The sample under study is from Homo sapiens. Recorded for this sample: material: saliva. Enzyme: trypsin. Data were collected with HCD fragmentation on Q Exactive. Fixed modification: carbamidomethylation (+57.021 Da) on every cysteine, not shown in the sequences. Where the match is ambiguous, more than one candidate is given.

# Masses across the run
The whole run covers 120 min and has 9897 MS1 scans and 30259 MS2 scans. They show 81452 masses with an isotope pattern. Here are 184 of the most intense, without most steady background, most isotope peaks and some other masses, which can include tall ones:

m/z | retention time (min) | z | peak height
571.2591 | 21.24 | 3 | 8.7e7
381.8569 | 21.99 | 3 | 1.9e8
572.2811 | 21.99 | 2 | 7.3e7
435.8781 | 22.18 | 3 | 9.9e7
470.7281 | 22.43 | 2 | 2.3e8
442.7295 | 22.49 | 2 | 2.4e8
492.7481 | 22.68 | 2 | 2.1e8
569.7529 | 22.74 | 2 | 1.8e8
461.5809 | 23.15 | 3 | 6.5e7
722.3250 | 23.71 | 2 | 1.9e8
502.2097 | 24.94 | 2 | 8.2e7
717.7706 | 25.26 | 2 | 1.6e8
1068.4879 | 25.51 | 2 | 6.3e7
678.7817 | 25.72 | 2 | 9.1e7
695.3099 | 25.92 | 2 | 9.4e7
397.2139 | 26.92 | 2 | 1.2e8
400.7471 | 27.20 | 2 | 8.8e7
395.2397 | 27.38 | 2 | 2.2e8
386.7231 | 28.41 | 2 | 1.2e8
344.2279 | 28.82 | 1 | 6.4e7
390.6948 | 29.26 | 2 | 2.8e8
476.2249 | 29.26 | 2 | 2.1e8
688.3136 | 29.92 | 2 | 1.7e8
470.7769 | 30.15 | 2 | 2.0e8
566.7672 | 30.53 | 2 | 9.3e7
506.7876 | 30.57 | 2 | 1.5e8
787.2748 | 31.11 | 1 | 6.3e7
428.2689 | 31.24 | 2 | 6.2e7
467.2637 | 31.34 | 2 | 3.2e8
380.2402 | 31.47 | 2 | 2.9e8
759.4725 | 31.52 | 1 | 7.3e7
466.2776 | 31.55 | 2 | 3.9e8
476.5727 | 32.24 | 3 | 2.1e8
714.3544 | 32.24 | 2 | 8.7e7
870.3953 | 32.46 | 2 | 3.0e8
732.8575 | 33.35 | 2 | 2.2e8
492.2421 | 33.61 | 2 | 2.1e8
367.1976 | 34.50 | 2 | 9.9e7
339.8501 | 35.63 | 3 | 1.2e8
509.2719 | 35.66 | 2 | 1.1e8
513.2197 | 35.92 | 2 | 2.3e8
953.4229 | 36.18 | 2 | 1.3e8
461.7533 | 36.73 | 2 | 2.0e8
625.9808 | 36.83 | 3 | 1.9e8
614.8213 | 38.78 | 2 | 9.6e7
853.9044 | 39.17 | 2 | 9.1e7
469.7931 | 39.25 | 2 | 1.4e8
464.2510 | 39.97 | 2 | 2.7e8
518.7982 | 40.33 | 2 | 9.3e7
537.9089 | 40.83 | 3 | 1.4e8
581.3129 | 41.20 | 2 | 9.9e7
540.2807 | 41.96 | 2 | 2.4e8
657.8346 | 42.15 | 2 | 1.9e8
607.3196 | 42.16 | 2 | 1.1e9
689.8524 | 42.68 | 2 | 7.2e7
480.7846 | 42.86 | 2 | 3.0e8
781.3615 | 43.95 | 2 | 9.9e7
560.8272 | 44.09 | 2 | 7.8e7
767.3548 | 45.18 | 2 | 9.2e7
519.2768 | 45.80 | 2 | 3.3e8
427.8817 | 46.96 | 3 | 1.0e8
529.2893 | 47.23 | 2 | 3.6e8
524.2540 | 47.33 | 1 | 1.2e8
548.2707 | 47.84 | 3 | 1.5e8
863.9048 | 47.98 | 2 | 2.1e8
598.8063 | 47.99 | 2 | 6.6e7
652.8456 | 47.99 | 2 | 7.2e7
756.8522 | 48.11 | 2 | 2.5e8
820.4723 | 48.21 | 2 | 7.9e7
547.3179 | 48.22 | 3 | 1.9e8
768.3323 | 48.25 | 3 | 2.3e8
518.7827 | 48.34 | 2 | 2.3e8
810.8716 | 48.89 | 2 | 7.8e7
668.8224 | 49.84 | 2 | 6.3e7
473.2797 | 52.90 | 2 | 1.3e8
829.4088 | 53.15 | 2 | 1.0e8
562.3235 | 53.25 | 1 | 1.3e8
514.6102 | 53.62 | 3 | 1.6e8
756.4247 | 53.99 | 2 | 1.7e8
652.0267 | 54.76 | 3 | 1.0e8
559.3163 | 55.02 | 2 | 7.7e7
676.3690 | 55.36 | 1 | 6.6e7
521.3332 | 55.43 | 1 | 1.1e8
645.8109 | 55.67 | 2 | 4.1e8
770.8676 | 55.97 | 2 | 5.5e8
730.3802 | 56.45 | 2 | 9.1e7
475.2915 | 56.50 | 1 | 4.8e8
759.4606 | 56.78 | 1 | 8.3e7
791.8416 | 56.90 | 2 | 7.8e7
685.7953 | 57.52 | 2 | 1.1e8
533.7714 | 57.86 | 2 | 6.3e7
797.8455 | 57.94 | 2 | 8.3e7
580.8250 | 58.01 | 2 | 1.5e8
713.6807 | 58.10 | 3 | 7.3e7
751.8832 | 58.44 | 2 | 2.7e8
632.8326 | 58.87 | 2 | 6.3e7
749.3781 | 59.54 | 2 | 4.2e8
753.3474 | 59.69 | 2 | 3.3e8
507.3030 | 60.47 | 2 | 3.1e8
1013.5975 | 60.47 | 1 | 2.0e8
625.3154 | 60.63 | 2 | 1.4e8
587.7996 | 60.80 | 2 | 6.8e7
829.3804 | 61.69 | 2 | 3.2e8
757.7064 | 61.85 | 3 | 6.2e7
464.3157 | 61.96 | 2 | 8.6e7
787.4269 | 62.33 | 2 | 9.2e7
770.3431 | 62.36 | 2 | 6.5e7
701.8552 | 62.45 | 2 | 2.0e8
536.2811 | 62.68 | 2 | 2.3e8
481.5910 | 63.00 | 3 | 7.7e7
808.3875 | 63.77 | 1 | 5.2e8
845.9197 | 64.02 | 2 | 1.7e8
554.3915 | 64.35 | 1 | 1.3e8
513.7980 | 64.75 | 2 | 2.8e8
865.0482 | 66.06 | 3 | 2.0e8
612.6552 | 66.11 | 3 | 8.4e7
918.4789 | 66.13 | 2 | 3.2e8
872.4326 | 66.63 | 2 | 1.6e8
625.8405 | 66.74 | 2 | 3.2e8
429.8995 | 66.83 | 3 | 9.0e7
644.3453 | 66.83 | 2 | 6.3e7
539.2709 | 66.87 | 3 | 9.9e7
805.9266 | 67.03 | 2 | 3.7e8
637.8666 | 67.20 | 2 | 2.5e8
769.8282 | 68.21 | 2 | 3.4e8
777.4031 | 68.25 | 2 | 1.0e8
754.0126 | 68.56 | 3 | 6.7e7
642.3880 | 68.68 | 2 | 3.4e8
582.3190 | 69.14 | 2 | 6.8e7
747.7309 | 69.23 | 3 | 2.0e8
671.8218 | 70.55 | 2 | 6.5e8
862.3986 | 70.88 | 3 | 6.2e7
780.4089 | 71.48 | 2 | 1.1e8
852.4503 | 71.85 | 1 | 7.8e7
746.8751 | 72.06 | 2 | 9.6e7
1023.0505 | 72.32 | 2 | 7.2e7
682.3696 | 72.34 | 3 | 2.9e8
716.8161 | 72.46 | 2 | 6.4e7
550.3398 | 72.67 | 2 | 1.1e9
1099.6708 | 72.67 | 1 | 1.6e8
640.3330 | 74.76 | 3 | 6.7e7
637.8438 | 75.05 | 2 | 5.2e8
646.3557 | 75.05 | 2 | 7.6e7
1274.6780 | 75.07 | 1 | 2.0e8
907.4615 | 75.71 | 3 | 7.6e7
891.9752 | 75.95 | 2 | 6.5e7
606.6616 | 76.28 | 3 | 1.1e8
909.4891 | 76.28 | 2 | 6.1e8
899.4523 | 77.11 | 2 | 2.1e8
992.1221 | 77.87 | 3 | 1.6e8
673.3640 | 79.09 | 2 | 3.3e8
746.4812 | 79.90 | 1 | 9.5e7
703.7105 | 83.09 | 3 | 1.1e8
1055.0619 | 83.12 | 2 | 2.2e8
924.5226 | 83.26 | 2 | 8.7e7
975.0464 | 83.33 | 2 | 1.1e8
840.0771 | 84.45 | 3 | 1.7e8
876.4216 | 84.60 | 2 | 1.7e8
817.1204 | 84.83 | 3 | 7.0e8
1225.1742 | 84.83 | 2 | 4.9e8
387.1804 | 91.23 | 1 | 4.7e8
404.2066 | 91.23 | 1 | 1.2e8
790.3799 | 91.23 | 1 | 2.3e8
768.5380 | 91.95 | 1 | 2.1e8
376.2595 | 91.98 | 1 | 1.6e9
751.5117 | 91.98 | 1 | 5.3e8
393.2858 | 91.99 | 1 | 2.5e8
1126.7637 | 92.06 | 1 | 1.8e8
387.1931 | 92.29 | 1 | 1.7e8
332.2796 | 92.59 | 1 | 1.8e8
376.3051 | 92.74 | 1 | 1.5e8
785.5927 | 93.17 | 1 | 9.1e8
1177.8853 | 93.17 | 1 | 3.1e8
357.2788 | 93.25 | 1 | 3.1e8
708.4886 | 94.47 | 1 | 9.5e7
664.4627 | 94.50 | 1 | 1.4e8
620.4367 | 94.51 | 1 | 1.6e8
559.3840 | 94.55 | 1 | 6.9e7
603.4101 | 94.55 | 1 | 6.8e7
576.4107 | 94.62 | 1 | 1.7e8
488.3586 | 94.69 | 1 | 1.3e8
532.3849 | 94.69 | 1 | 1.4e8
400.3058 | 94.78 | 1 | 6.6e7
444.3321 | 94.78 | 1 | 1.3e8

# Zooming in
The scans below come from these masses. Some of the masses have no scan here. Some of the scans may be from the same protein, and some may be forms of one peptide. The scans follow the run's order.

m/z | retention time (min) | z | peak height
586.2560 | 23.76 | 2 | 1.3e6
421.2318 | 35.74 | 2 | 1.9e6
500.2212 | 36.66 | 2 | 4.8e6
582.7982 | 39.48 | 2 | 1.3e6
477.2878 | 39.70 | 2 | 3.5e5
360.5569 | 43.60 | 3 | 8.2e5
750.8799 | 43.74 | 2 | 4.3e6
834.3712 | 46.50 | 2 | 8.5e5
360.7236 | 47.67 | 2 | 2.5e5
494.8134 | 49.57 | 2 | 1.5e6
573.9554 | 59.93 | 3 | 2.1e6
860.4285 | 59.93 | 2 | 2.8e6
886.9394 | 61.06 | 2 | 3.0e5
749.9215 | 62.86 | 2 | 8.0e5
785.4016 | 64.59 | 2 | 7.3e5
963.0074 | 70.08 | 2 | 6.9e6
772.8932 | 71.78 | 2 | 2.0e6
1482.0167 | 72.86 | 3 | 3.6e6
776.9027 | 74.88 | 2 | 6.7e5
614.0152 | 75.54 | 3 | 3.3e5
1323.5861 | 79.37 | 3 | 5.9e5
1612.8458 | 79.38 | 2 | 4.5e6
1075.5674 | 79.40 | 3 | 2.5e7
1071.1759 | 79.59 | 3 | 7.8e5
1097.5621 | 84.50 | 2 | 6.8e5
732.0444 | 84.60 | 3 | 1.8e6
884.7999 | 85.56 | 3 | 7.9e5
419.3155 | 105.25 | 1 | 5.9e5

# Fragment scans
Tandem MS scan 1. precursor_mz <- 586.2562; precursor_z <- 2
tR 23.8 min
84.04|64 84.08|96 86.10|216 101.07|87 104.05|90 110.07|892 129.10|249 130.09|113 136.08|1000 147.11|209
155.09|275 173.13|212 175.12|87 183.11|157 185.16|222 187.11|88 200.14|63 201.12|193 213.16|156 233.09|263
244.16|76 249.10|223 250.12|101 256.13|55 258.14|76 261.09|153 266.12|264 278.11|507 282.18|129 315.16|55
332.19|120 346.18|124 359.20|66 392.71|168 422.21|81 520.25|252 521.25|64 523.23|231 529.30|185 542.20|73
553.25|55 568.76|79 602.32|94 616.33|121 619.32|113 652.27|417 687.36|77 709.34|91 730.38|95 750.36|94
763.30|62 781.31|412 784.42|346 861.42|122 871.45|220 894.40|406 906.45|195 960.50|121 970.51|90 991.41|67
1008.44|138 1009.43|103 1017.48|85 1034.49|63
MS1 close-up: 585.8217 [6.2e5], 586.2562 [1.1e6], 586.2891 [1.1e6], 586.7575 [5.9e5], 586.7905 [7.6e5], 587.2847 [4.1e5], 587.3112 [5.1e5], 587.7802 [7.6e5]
Marked peaks:
175.12	y1+
523.23	y4+
652.27	y5+
781.31	y6+
894.40	y7+
1008.44	y8+
278.11	b2+
763.30	y6-H2O+
991.41	y8-NH3+
261.09	b2-NH3+
250.12	a2+
84.04	imm. E-H2O
86.10	imm. L/I
136.08	imm. Y
Proposed peptide: YNLEESCTR (confidence 0.99)

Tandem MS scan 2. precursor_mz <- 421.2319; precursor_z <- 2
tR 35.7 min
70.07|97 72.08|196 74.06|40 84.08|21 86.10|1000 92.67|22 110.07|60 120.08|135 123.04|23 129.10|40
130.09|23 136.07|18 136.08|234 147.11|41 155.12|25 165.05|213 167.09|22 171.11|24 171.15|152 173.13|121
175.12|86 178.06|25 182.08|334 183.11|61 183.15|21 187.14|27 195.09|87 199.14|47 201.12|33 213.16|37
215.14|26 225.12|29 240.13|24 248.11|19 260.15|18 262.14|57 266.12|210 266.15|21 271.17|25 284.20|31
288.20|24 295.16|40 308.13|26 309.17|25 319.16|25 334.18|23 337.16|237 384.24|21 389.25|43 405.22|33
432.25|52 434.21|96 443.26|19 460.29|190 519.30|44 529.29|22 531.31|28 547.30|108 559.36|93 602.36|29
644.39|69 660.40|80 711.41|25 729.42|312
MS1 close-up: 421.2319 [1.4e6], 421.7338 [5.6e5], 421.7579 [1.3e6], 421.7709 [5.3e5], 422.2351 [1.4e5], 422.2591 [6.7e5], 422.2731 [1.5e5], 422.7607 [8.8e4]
Marked peaks:
182.08	y1+
295.16	y2+
195.09	b2+
266.12	b3+
337.16	b4+
434.21	b5+
547.30	b6+
248.11	b3-H2O+
529.29	b6-H2O+
167.09	a2+
309.17	a4+
519.30	a6+
240.13	internal AAP
70.07	imm. P
86.10	imm. L/I
110.07	imm. H
136.08	imm. Y
Proposed peptide: GHAAPILY (confidence 0.99)

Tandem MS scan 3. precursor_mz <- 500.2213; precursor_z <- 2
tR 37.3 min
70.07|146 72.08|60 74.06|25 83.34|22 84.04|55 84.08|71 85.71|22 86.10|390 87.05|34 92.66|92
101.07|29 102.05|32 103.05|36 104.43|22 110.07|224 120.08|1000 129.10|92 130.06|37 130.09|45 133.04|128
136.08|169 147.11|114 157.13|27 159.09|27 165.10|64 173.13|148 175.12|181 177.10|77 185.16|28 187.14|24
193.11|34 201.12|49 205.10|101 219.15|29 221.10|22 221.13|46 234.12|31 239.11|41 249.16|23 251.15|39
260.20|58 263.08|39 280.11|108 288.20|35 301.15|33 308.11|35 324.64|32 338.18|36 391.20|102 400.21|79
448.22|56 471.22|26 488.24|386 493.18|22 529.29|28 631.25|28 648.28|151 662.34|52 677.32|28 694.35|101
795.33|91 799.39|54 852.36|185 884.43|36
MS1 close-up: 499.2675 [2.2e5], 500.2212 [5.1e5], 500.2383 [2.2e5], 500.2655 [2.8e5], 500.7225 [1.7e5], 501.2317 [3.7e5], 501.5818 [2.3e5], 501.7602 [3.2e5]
Marked peaks:
175.12	y1+
488.24	y4+
648.28	y5+
324.64	y5++
795.33	y6+
852.36	y7+
205.10	b2+
471.22	y4-NH3+
631.25	y5-NH3+
177.10	a2+
280.11	internal FC-CO
308.11	internal FC
70.07	imm. P
84.04	imm. E-H2O
102.05	imm. E
120.08	imm. F
133.04	imm. C(cam)
Proposed peptide: FGFCPSER (confidence 0.99)

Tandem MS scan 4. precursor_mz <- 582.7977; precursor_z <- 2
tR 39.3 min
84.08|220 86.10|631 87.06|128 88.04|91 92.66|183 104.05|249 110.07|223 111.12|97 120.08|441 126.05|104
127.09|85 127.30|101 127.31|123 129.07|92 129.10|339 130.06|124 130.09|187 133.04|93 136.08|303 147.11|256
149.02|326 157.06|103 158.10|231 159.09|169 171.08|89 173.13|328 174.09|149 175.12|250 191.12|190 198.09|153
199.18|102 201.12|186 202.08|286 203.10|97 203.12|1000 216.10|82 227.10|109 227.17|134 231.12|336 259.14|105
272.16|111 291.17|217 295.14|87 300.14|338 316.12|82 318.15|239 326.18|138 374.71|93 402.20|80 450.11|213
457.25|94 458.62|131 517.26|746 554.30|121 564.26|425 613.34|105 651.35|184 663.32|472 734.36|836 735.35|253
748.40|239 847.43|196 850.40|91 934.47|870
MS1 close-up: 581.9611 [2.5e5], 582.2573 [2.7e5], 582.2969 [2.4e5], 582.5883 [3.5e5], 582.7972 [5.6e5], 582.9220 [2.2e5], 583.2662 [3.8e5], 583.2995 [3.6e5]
Marked peaks:
175.12	y1+
564.26	y5+
663.32	y6+
734.36	y7+
847.43	y8+
934.47	y9+
231.12	b2+
318.15	b3+
259.14	y2-NH3+
300.14	b3-H2O+
203.12	a2+
173.13	internal SI-CO
201.12	internal SI
272.16	internal SIA
86.10	imm. L/I
104.05	imm. M
133.04	imm. C(cam)
Proposed peptide: MVSIAVGCATR (confidence 0.99)

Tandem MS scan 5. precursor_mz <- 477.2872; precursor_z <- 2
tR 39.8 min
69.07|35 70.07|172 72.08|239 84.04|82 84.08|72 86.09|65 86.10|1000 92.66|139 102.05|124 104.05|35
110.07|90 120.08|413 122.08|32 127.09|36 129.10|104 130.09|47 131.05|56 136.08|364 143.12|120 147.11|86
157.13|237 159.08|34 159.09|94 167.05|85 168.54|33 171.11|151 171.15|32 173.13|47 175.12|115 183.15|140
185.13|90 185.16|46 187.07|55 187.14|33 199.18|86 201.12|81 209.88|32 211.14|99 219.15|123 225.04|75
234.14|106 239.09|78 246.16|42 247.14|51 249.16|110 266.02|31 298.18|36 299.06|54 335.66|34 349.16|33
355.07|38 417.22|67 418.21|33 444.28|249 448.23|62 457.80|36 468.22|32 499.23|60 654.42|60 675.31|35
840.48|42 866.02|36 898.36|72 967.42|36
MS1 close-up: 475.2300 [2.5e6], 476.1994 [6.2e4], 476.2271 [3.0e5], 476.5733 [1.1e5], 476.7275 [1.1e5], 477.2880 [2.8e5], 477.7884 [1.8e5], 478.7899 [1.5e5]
Marked peaks:
147.11	y1+
234.14	y2+
444.28	y4+
654.42	y6+
840.48	y8+
171.11	b2+
129.10	y1-H2O+
130.09	y1-NH3+
143.12	a2+
298.18	internal PIS
70.07	imm. P
84.04	imm. E-H2O
84.08	imm. K-NH3
86.10	imm. L/I
102.05	imm. E
Proposed peptide: LGEPIPISK (confidence 0.99)

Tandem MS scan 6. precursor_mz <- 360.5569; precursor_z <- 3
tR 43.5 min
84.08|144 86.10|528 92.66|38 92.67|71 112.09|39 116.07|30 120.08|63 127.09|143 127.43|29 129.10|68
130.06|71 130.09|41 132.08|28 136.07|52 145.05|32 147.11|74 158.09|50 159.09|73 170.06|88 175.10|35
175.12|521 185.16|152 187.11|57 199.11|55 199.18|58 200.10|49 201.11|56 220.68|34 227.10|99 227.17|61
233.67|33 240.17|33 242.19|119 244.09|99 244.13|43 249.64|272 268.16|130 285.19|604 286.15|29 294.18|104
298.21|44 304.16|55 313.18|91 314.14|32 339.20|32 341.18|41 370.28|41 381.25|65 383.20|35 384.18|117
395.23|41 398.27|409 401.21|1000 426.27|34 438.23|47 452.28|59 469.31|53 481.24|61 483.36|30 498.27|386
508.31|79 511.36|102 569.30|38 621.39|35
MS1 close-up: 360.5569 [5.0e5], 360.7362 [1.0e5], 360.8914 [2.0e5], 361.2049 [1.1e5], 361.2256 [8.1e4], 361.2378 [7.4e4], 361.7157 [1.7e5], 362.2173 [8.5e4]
Marked peaks:
175.12	y1+
304.16	y2+
401.21	y3+
201.11	y3++
498.27	y4+
249.64	y4++
569.30	y5+
285.19	b2+
398.27	b3+
511.36	b4+
158.09	y1-NH3+
286.15	y2-H2O+
383.20	y3-H2O+
384.18	y3-NH3+
481.24	y4-NH3+
268.16	b2-NH3+
381.25	b3-NH3+
370.28	a3+
199.11	internal PE-CO
199.18	internal II-CO
227.10	internal PE
227.17	internal II
298.21	internal IIA
469.31	internal K[Carbamyl]IIA
86.10	imm. L/I
112.09	imm. R-NH3
Proposed peptide: IK[Carbamyl]IIAPPER (confidence 0.70) or [Carbamyl]-IKIIAPPER (confidence 0.20)
The peaks do not settle the modification site.

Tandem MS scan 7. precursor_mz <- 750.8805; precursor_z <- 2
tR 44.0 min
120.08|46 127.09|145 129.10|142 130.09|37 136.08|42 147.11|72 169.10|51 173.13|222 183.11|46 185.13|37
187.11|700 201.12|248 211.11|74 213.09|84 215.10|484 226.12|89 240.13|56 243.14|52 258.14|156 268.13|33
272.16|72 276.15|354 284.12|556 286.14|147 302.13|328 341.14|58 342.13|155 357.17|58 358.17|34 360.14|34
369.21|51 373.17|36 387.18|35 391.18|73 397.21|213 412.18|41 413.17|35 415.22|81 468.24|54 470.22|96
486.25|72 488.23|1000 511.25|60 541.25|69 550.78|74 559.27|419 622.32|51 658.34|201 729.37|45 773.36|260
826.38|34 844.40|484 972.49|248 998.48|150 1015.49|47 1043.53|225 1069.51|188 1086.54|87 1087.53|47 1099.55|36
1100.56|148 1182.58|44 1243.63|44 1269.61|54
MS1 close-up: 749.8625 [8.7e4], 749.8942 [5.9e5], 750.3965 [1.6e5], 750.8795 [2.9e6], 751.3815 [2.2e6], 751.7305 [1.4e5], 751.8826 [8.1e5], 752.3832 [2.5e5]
Marked peaks:
147.11	y1+
276.15	y2+
658.34	y5+
729.37	y6+
844.40	y7+
201.12	b2+
129.10	y1-H2O+
130.09	y1-NH3+
258.14	y2-H2O+
387.18	y3-H2O+
183.11	b2-H2O+
173.13	a2+
Proposed peptide: TVLVDEDARPEEK (confidence 0.50) or anything else (confidence 0.50)

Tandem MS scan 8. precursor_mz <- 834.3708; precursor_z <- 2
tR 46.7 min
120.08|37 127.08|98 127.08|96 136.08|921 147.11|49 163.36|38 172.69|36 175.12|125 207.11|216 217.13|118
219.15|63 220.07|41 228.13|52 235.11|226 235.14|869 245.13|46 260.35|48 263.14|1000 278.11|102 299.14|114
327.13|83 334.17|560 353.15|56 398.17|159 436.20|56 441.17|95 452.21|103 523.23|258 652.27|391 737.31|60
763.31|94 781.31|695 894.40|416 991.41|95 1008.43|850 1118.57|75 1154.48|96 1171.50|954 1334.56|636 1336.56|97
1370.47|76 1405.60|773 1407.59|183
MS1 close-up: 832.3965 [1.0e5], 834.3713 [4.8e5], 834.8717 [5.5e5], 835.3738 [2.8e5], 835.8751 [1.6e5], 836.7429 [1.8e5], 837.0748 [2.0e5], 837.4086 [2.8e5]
Against scan 1, the neutral mass is about 496.23 Da heavier. Shared peaks include that scan's y1+, y4+, y5+, y6+, y7+ and y8+.
Marked peaks:
175.12	y1+
436.20	y3+
523.23	y4+
652.27	y5+
781.31	y6+
894.40	y7+
1008.43	y8+
1171.50	y9+
1334.56	y10+
1405.60	y11+
263.14	b2+
334.17	b3+
763.31	y6-H2O+
991.41	y8-NH3+
1154.48	y9-NH3+
245.13	b2-H2O+
235.14	a2+
207.11	internal YA-CO
228.13	internal NL
235.11	internal YA
278.11	internal YN
299.14	internal YY-CO
327.13	internal YY
398.17	internal YAY
441.17	internal YYN
136.08	imm. Y
Proposed peptide: VYAYYNLEESCTR (confidence 0.99)

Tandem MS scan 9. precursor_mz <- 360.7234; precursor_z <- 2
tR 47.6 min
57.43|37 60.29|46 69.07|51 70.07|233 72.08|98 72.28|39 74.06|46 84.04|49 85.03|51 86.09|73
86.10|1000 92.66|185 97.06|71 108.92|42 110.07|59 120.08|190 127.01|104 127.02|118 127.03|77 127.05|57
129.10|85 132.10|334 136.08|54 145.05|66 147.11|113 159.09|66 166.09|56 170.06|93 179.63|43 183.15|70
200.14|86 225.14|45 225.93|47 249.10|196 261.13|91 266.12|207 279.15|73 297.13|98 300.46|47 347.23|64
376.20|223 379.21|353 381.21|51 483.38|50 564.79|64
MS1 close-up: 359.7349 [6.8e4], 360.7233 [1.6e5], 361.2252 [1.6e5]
Marked peaks: nothing assigned
Proposed peptide: unknown

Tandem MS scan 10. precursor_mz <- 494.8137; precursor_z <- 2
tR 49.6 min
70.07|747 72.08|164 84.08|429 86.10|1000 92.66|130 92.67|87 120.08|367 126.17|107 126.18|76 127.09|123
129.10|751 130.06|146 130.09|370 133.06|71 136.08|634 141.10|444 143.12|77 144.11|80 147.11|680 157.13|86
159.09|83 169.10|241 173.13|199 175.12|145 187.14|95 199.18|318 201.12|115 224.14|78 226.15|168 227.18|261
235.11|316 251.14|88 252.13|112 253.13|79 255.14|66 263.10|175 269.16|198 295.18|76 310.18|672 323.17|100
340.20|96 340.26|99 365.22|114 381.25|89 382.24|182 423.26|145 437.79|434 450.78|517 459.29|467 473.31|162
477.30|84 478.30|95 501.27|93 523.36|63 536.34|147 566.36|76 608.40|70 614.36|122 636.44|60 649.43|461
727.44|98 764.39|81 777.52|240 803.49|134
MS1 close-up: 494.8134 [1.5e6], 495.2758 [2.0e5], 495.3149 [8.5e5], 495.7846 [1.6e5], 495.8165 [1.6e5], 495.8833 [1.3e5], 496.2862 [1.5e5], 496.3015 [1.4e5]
Marked peaks:
147.11	y1+
310.18	y2+
423.26	y3+
536.34	y4+
649.43	y5+
459.29	y7++
169.10	b2+
340.20	b3+
566.36	b5+
129.10	y1-H2O+
130.09	y1-NH3+
803.49	y6-NH3+
450.78	y7-NH3++
323.17	b3-NH3+
141.10	a2+
199.18	internal LL-CO
227.18	internal LL
269.16	internal PK[Carbamyl]
340.26	internal LLI
382.24	internal PK[Carbamyl]L
70.07	imm. P
84.08	imm. K-NH3
86.10	imm. L/I
136.08	imm. Y
Proposed peptide: APK[Carbamyl]LLIYK (confidence 0.50) or [Carbamyl]-APKLLIYK (confidence 0.40)
The peaks do not settle the modification site.

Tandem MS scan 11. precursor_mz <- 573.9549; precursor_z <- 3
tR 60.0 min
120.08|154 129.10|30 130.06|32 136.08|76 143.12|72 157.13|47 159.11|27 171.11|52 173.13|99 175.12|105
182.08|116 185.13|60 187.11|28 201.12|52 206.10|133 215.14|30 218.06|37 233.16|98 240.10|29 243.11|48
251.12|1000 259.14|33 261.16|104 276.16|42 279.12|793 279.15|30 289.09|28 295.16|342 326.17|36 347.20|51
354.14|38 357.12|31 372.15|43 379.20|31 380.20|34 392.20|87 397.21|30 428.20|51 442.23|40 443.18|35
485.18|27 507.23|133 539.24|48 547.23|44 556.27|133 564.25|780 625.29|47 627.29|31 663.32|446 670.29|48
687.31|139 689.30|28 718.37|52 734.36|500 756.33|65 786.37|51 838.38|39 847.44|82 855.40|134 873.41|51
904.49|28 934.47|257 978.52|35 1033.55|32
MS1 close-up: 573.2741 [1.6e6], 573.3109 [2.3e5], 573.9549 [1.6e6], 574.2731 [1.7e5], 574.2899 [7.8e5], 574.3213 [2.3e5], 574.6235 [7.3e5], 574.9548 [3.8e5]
Relative to scan 4, this peptide measures about 555.26 Da heavier. The peaks in common include scan 4's y1+, y5+, y6+, y7+, y8+ and y9+. Moved by the same mass: scan 4's b2+ to 786.37 (b7+ here), b3+ to 873.41 (b8+ here).
Marked peaks:
175.12	y1+
276.16	y2+
347.20	y3+
507.23	y4+
564.25	y5+
663.32	y6+
734.36	y7+
847.44	y8+
934.47	y9+
1033.55	y10+
185.13	b2+
442.23	b4+
556.27	b5+
687.31	b6+
786.37	b7+
873.41	b8+
259.14	y2-NH3+
547.23	y5-NH3+
539.24	b5-NH3+
670.29	b6-NH3+
855.40	b8-H2O+
157.13	a2+
143.12	internal AV-CO
159.11	internal VS-CO
171.11	internal AV
173.13	internal SI-CO
187.11	internal VS
201.12	internal SI
218.06	internal GC
243.11	internal QN
289.09	internal GCA
354.14	internal EQN-H2O
372.15	internal EQN
Proposed peptide: IAEQNMVSIAVGCATR (confidence 0.99)

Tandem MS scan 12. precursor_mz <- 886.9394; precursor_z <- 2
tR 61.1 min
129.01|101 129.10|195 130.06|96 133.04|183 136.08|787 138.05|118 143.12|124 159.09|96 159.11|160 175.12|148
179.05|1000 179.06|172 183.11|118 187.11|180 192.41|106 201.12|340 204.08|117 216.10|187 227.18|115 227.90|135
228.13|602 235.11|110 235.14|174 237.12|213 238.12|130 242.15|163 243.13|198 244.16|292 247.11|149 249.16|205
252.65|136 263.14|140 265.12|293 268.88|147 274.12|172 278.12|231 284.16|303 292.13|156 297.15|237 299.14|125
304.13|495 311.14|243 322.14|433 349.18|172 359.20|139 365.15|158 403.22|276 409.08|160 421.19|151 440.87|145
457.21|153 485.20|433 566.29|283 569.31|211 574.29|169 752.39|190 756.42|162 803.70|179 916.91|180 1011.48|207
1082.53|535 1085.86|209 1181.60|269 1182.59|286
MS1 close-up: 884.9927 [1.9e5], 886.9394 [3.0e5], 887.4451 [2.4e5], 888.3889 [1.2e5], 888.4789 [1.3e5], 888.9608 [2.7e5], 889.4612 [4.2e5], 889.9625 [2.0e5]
Marked peaks:
179.05	y1+
278.12	y2+
365.15	y3+
265.12	b2+
485.20	b4+
1011.48	b9+
1082.53	b10+
1181.60	b11+
247.11	b2-H2O+
237.12	a2+
457.21	a4+
228.13	internal GAV
242.15	internal LGA
304.13	internal TYG-H2O
322.14	internal TYG
569.31	internal PMLGAV
133.04	imm. C(cam)
136.08	imm. Y
1182.59	b11+ iso1
Proposed peptide: YTYGKPMLGAVQVSVC (confidence 0.99)

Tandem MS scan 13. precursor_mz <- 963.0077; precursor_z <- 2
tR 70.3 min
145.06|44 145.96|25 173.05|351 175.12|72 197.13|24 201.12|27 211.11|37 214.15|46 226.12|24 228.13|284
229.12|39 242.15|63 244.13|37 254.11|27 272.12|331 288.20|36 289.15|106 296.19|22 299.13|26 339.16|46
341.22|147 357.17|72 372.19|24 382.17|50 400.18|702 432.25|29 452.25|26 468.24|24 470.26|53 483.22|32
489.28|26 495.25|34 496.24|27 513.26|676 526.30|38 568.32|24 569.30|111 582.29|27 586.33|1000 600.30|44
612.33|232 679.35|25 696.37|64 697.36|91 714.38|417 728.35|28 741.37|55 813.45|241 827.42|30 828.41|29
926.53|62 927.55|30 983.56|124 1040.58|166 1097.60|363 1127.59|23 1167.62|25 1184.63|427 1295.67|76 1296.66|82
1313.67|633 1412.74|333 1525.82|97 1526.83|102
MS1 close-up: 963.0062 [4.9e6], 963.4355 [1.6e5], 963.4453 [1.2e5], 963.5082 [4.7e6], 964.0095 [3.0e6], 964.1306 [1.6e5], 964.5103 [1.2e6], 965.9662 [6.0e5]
Marked peaks: nothing assigned
Proposed peptide: unknown

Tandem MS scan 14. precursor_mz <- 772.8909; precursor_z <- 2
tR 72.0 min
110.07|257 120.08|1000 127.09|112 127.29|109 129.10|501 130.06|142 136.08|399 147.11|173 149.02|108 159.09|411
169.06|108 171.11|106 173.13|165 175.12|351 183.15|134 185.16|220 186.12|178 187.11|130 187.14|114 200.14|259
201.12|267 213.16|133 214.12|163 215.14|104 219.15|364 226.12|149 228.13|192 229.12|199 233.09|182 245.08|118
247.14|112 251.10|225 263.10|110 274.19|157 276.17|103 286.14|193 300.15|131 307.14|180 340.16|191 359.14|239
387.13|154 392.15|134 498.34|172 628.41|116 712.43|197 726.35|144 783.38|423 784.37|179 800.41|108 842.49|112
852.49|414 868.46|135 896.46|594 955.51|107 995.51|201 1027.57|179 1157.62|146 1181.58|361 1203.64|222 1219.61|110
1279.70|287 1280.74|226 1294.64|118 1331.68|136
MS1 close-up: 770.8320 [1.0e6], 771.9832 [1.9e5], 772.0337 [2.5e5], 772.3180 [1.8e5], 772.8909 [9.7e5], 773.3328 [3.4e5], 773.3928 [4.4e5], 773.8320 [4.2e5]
Marked peaks:
251.10	y2+
213.16	b2+
726.35	b6+
783.38	b7+
896.46	b8+
995.51	b9+
1181.58	b11+
233.09	y2-H2O+
185.16	a2+
868.46	a8+
286.14	internal VEG
300.15	internal EGL
110.07	imm. H
120.08	imm. F
Proposed peptide: VIHDNFGIVEGLMT (confidence 0.99)

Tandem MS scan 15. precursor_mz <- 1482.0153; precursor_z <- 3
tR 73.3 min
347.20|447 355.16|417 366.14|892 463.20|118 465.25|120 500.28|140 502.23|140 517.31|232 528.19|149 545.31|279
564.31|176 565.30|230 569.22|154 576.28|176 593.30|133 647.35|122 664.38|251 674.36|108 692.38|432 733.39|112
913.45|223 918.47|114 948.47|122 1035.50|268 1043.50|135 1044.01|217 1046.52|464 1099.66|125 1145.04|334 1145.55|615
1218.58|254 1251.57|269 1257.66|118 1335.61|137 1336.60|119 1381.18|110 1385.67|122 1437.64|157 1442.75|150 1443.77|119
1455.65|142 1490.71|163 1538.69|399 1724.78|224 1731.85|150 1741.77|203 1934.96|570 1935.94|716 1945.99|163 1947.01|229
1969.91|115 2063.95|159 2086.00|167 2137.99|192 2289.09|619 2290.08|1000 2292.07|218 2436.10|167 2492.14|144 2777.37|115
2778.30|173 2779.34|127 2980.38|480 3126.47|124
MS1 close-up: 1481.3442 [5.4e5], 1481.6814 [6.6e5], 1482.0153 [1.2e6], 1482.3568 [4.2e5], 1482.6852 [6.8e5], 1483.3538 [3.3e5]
Marked peaks:
2063.95	y18+
2778.30	y25+
2492.14	b23+
1381.18	y25-NH3++
Proposed peptide: SEDCLCAALSSYVHACAAKGVQLGGWRDGVCTKPMTTCPK as its M+2 isotope (confidence 0.35) or anything else (confidence 0.65)

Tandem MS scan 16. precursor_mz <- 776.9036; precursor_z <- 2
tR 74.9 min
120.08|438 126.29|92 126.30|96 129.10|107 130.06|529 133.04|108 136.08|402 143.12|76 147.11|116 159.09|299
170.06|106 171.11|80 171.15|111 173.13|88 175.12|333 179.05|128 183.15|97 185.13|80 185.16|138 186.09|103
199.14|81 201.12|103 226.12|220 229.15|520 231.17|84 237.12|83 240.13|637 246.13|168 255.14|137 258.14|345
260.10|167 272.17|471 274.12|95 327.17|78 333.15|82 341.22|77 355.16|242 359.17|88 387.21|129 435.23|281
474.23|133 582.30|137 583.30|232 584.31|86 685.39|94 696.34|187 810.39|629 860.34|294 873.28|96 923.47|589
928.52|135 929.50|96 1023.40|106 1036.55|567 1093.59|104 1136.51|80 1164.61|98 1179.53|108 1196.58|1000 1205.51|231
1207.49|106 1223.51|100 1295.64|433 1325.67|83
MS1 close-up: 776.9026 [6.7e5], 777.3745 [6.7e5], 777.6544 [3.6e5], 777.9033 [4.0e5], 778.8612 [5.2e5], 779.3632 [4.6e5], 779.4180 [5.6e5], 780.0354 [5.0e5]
Marked peaks:
175.12	y1+
272.17	y2+
435.23	y3+
582.30	y4+
696.34	y5+
810.39	y6+
923.47	y7+
1036.55	y8+
1196.58	y9+
1295.64	y10+
258.14	b3+
255.14	y2-NH3+
240.13	b3-H2O+
171.15	internal VV-CO
199.14	internal VV
246.13	internal CL-CO
260.10	internal VC
274.12	internal CL
341.22	internal LLN
359.17	internal VVC
387.21	internal CLL
120.08	imm. F
133.04	imm. C(cam)
136.08	imm. Y
Proposed peptide: ASVVCLLNNFYPR (confidence 0.99)

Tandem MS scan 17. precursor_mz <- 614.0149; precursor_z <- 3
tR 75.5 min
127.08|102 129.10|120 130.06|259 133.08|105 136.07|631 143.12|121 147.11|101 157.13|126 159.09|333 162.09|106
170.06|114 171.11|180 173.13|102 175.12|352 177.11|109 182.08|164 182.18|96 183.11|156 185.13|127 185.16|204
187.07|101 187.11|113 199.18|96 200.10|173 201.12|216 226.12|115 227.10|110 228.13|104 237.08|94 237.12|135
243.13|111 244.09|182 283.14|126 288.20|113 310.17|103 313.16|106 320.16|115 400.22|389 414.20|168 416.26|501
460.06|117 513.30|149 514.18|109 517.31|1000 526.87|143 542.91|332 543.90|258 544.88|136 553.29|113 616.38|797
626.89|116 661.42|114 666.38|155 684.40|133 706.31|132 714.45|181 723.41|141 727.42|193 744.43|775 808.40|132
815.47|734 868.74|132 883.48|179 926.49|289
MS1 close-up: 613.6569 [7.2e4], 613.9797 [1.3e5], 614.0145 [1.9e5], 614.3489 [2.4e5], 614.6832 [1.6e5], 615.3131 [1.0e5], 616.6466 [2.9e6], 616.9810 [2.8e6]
Marked peaks:
175.12	y1+
288.20	y2+
416.26	y4+
517.31	y5+
616.38	y6+
744.43	y7+
815.47	y8+
400.22	b3+
513.30	b4+
926.49	b9+
727.42	y7-NH3+
553.29	b5-NH3+
666.38	b6-NH3+
723.41	b7-NH3+
201.12	a2+
143.12	internal LG-CO
157.13	internal AL-CO
171.11	internal LG
185.13	internal AL
187.07	internal AD
200.10	internal AQ
228.13	internal QV
244.09	internal GAD
414.20	internal DVAQ
Proposed peptide: LDK[Carbamyl]LGLGADVAQVTGALR (confidence 0.80) or [Carbamyl]-LDKLGLGADVAQVTGALR (confidence 0.10)
The peaks do not settle the modification site.

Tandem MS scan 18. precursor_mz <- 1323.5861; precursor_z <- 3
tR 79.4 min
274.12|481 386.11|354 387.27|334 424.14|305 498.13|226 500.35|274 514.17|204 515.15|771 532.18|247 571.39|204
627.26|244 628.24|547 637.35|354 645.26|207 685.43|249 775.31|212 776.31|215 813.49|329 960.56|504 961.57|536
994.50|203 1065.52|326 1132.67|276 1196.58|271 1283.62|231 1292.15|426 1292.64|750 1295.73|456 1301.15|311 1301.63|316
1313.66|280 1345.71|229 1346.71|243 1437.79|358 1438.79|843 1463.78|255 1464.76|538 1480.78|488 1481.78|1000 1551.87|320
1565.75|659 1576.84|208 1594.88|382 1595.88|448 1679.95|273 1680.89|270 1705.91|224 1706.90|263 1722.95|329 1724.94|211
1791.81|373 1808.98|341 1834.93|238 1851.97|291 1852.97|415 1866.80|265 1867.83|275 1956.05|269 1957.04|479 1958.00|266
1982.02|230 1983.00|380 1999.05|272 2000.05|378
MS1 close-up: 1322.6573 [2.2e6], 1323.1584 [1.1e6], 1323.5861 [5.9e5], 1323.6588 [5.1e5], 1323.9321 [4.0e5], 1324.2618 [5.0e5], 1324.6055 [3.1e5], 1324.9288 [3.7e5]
Marked peaks:
637.35	y5+
994.50	y8+
1065.52	y9+
1196.58	y10+
1565.75	y14+
1791.81	y33++
274.12	b3+
Proposed peptide: MAAISESNIN[Deamidated]LCGSHCGVSIGEDGPSQMALEDLAMFR (confidence 0.25) or MAAISESN[Deamidated]INLCGSHCGVSIGEDGPSQMALEDLAMFR (confidence 0.25) or anything else (confidence 0.50)
The peaks do not settle the modification site.

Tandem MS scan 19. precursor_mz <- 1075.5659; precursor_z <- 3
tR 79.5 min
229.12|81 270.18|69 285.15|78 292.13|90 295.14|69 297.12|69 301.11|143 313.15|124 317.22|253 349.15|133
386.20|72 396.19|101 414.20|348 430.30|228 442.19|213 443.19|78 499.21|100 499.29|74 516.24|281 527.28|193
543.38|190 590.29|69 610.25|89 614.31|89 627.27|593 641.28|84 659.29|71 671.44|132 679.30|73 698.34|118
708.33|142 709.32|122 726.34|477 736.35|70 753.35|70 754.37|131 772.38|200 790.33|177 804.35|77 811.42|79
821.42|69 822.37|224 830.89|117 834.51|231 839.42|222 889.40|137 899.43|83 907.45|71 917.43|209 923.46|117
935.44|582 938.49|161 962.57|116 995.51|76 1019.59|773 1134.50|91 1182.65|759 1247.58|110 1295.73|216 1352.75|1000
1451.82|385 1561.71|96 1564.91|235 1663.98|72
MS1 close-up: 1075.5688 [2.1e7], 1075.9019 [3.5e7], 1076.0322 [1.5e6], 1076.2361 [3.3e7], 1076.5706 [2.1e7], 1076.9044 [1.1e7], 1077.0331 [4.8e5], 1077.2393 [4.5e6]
Marked peaks:
317.22	y3+
430.30	y4+
543.38	y5+
671.44	y6+
834.51	y7+
962.57	y8+
1019.59	y9+
1182.65	y10+
1295.73	y11+
1352.75	y12+
1451.82	y13+
1564.91	y14+
1663.98	y15+
229.12	b2+
414.20	b4+
527.28	b5+
614.31	b6+
772.38	b8+
935.44	b9+
1247.58	b12+
1561.71	b15+
396.19	b4-H2O+
754.37	b8-H2O+
917.43	b9-H2O+
386.20	a4+
499.29	a5+
907.45	a9+
270.18	internal LVG
285.15	internal GQV
292.13	internal QY
295.14	internal PSQ-H2O
301.11	internal DGQ
313.15	internal PSQ
349.15	internal YGQ
442.19	internal PSQE
443.19	internal QEGQ
499.21	internal PSQEG
627.27	internal PSQEGQ
Proposed peptide: LDGQISSAYPSQEGQVLVGIYGQYQLLGIK (confidence 0.99)

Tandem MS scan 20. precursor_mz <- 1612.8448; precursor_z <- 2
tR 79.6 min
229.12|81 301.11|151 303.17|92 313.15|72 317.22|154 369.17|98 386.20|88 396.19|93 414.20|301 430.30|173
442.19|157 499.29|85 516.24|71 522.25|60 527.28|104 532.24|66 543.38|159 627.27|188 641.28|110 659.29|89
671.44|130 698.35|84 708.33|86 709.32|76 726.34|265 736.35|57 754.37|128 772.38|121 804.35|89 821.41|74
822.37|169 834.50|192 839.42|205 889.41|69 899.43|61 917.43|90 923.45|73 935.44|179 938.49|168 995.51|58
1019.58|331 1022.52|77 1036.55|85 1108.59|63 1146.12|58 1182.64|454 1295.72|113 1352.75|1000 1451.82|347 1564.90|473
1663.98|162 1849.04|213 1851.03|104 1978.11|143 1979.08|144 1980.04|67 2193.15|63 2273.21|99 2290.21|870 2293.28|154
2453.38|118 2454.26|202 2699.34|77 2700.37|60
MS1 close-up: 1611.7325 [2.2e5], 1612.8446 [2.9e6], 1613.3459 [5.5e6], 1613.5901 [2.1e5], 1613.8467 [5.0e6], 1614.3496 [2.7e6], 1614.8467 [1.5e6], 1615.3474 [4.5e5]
Same neutral mass as scan 19, in a different charge state and at about the same time. Recurring here: that scan's y7+, y9+, y10+, y11+, y12+, y13+, y14+ and y15+.
Marked peaks:
317.22	y3+
430.30	y4+
543.38	y5+
671.44	y6+
834.50	y7+
1019.58	y9+
1182.64	y10+
1295.72	y11+
1352.75	y12+
1451.82	y13+
1564.90	y14+
1663.98	y15+
1849.04	y17+
229.12	b2+
414.20	b4+
527.28	b5+
772.38	b8+
935.44	b9+
2273.21	y21-NH3+
396.19	b4-H2O+
754.37	b8-H2O+
917.43	b9-H2O+
386.20	a4+
499.29	a5+
301.11	internal DGQ
313.15	internal PSQ
442.19	internal PSQE
627.27	internal PSQEGQ
Proposed peptide: LDGQISSAYPSQEGQVLVGIYGQYQLLGIK (confidence 0.99)

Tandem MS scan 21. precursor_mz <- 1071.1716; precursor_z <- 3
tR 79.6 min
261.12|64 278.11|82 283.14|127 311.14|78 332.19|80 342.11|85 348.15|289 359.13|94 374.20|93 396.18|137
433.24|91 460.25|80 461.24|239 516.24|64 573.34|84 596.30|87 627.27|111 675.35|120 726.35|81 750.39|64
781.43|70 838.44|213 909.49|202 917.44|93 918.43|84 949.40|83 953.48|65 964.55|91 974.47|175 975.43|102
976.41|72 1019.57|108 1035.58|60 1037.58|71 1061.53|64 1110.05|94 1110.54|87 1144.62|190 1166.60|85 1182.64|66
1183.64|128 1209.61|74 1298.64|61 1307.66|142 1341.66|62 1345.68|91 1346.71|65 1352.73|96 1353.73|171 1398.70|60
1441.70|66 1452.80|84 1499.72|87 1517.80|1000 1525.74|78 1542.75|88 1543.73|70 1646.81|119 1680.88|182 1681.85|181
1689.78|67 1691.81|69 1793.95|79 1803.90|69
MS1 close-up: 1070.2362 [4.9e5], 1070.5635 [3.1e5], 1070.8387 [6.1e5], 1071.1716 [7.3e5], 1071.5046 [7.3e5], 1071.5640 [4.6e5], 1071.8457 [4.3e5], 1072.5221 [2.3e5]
Marked peaks:
332.19	y4+
460.25	y5+
573.34	y6+
781.43	y8+
838.44	y9+
909.49	y10+
1037.58	y11+
1166.60	y12+
1543.73	y15+
974.47	y19++
359.13	b3+
949.40	b9+
1525.74	y15-H2O+
Proposed peptide: WGDAGAEYVVESTGVFT[Formyl]TM[Oxidation]EKAGAHLQGGAK (confidence 0.15) or WGDAGAEYVVESTGVFTT[Formyl]M[Oxidation]EKAGAHLQGGAK (confidence 0.15) or anything else (confidence 0.70)
The peaks do not settle the modification site.

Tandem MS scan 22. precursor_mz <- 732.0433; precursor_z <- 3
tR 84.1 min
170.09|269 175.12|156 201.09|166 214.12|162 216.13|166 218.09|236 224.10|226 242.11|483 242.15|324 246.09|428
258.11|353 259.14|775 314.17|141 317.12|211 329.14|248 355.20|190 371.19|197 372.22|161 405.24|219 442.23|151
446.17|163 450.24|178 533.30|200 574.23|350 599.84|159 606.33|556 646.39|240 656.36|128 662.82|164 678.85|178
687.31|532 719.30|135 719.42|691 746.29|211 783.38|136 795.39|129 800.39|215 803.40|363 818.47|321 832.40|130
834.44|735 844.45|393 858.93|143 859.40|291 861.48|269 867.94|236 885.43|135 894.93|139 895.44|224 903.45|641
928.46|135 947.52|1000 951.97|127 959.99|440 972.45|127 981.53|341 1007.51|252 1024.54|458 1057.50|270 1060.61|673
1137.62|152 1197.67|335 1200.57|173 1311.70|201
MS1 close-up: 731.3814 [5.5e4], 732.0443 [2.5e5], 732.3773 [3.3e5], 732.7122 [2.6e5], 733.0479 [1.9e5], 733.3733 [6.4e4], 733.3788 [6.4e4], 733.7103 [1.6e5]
Marked peaks:
405.24	y3+
533.30	y4+
646.39	y5+
861.48	y7+
1024.54	y8+
1137.62	y9+
246.09	b2+
317.12	b3+
446.17	b4+
574.23	b5+
687.31	b6+
800.39	b7+
928.46	b8+
1057.50	b9+
844.45	y7-NH3+
1007.51	y8-NH3+
218.09	a2+
329.14	internal AEQ
371.19	internal EQI
442.23	internal AEQI
Proposed peptide: NMAEQIIQEIYSQIQSK[Carbamyl]K (confidence 0.85) or anything else (confidence 0.15)

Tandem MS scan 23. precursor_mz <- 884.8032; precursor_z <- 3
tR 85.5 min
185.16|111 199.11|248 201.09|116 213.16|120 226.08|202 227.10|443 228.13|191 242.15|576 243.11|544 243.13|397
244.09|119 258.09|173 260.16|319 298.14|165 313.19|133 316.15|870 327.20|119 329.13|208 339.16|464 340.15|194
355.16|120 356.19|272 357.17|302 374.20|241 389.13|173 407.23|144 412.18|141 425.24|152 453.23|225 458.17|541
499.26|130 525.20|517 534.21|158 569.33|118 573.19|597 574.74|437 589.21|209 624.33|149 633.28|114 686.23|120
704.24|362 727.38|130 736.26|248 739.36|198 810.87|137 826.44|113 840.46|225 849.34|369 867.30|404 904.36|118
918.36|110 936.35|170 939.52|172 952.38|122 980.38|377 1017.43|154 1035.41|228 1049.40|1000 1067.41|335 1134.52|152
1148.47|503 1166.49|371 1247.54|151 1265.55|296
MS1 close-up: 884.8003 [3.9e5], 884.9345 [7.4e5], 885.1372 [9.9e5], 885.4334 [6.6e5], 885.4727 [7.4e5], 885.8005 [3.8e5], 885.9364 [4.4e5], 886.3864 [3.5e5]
Marked peaks:
316.15	y3+
313.19	b3+
499.26	b4+
840.46	b7+
939.52	b8+
201.09	y2-H2O+
298.14	y3-H2O+
Proposed peptide: IAQWLEVVPEQGIVDLSFQLAPEA (confidence 0.60) or anything else (confidence 0.40)

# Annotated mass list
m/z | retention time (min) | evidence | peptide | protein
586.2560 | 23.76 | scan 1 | YNLEESCTR | C3
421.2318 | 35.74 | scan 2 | GHAAPILY | TKT (or a close relative)
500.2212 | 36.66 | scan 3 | FGFCPSER | MMP9
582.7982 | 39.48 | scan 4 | MVSIAVGCATR | TKT
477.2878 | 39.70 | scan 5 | LGEPIPISK | FAH
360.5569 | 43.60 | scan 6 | IK[Carbamyl]IIAPPER (site uncertain) | ACTG1 (or a close relative)
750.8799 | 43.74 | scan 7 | TVLVDEDARPEEK (only a guess) | HYDIN, if the peptide is right
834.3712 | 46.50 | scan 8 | VYAYYNLEESCTR | C3
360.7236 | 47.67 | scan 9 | unassigned | -
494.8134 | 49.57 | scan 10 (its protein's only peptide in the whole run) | APK[Carbamyl]LLIYK (site uncertain) | IGKV1-5 (rests on one peptide)
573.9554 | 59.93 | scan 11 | IAEQNMVSIAVGCATR | TKT
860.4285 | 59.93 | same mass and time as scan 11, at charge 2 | IAEQNMVSIAVGCATR | TKT
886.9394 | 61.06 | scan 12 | YTYGKPMLGAVQVSVC | A2ML1
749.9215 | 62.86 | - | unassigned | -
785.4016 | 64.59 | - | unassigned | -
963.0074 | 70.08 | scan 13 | unassigned | -
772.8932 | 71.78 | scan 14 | VIHDNFGIVEGLMT | GAPDH
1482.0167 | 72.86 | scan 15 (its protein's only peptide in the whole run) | SEDCLCAALSSYVHACAAKGVQLGGWRDGVCTKPMTTCPK as its M+2 isotope (only a guess) | MUC5AC, if the peptide is right (rests on one peptide)
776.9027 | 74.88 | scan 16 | ASVVCLLNNFYPR | Immunoglobulin kappa light chain (P0DOX7) (or a close relative)
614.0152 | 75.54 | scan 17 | LDK[Carbamyl]LGLGADVAQVTGALR (site uncertain) | MMP9
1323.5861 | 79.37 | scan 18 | MAAISESNIN[Deamidated]LCGSHCGVSIGEDGPSQMALEDLAMFR (only a guess) | TKT, if the peptide is right
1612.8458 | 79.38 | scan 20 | LDGQISSAYPSQEGQVLVGIYGQYQLLGIK | ZG16B
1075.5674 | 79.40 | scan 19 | LDGQISSAYPSQEGQVLVGIYGQYQLLGIK | ZG16B
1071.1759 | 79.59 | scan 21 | WGDAGAEYVVESTGVFT[Formyl]TM[Oxidation]EKAGAHLQGGAK (only a guess) | GAPDH, if the peptide is right
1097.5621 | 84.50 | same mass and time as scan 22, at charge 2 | NMAEQIIQEIYSQIQSK[Carbamyl]K | TKT
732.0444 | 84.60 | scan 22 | NMAEQIIQEIYSQIQSK[Carbamyl]K | TKT
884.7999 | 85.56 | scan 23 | IAQWLEVVPEQGIVDLSFQLAPEA (uncertain) | A2ML1, if the peptide is right
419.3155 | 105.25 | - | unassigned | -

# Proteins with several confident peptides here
- Scans 1 and 8: 2 peptides of Complement C3 (C3, P01024). These scans cover residues 1479-1491 of its 1663 residues.
- Scans 2, 4, 11 and 22: 4 peptides of Transketolase (TKT, P29401). These scans cover residues 76-83, 265-282 and 364-379 of its 623 residues. 1 of the peptides could also come from a close relative. Scan 18 may belong here too.
- Scans 3 and 17: 2 peptides of Matrix metalloproteinase-9 (MMP9, P14780). These scans cover residues 268-275 and 601-618 of its 707 residues.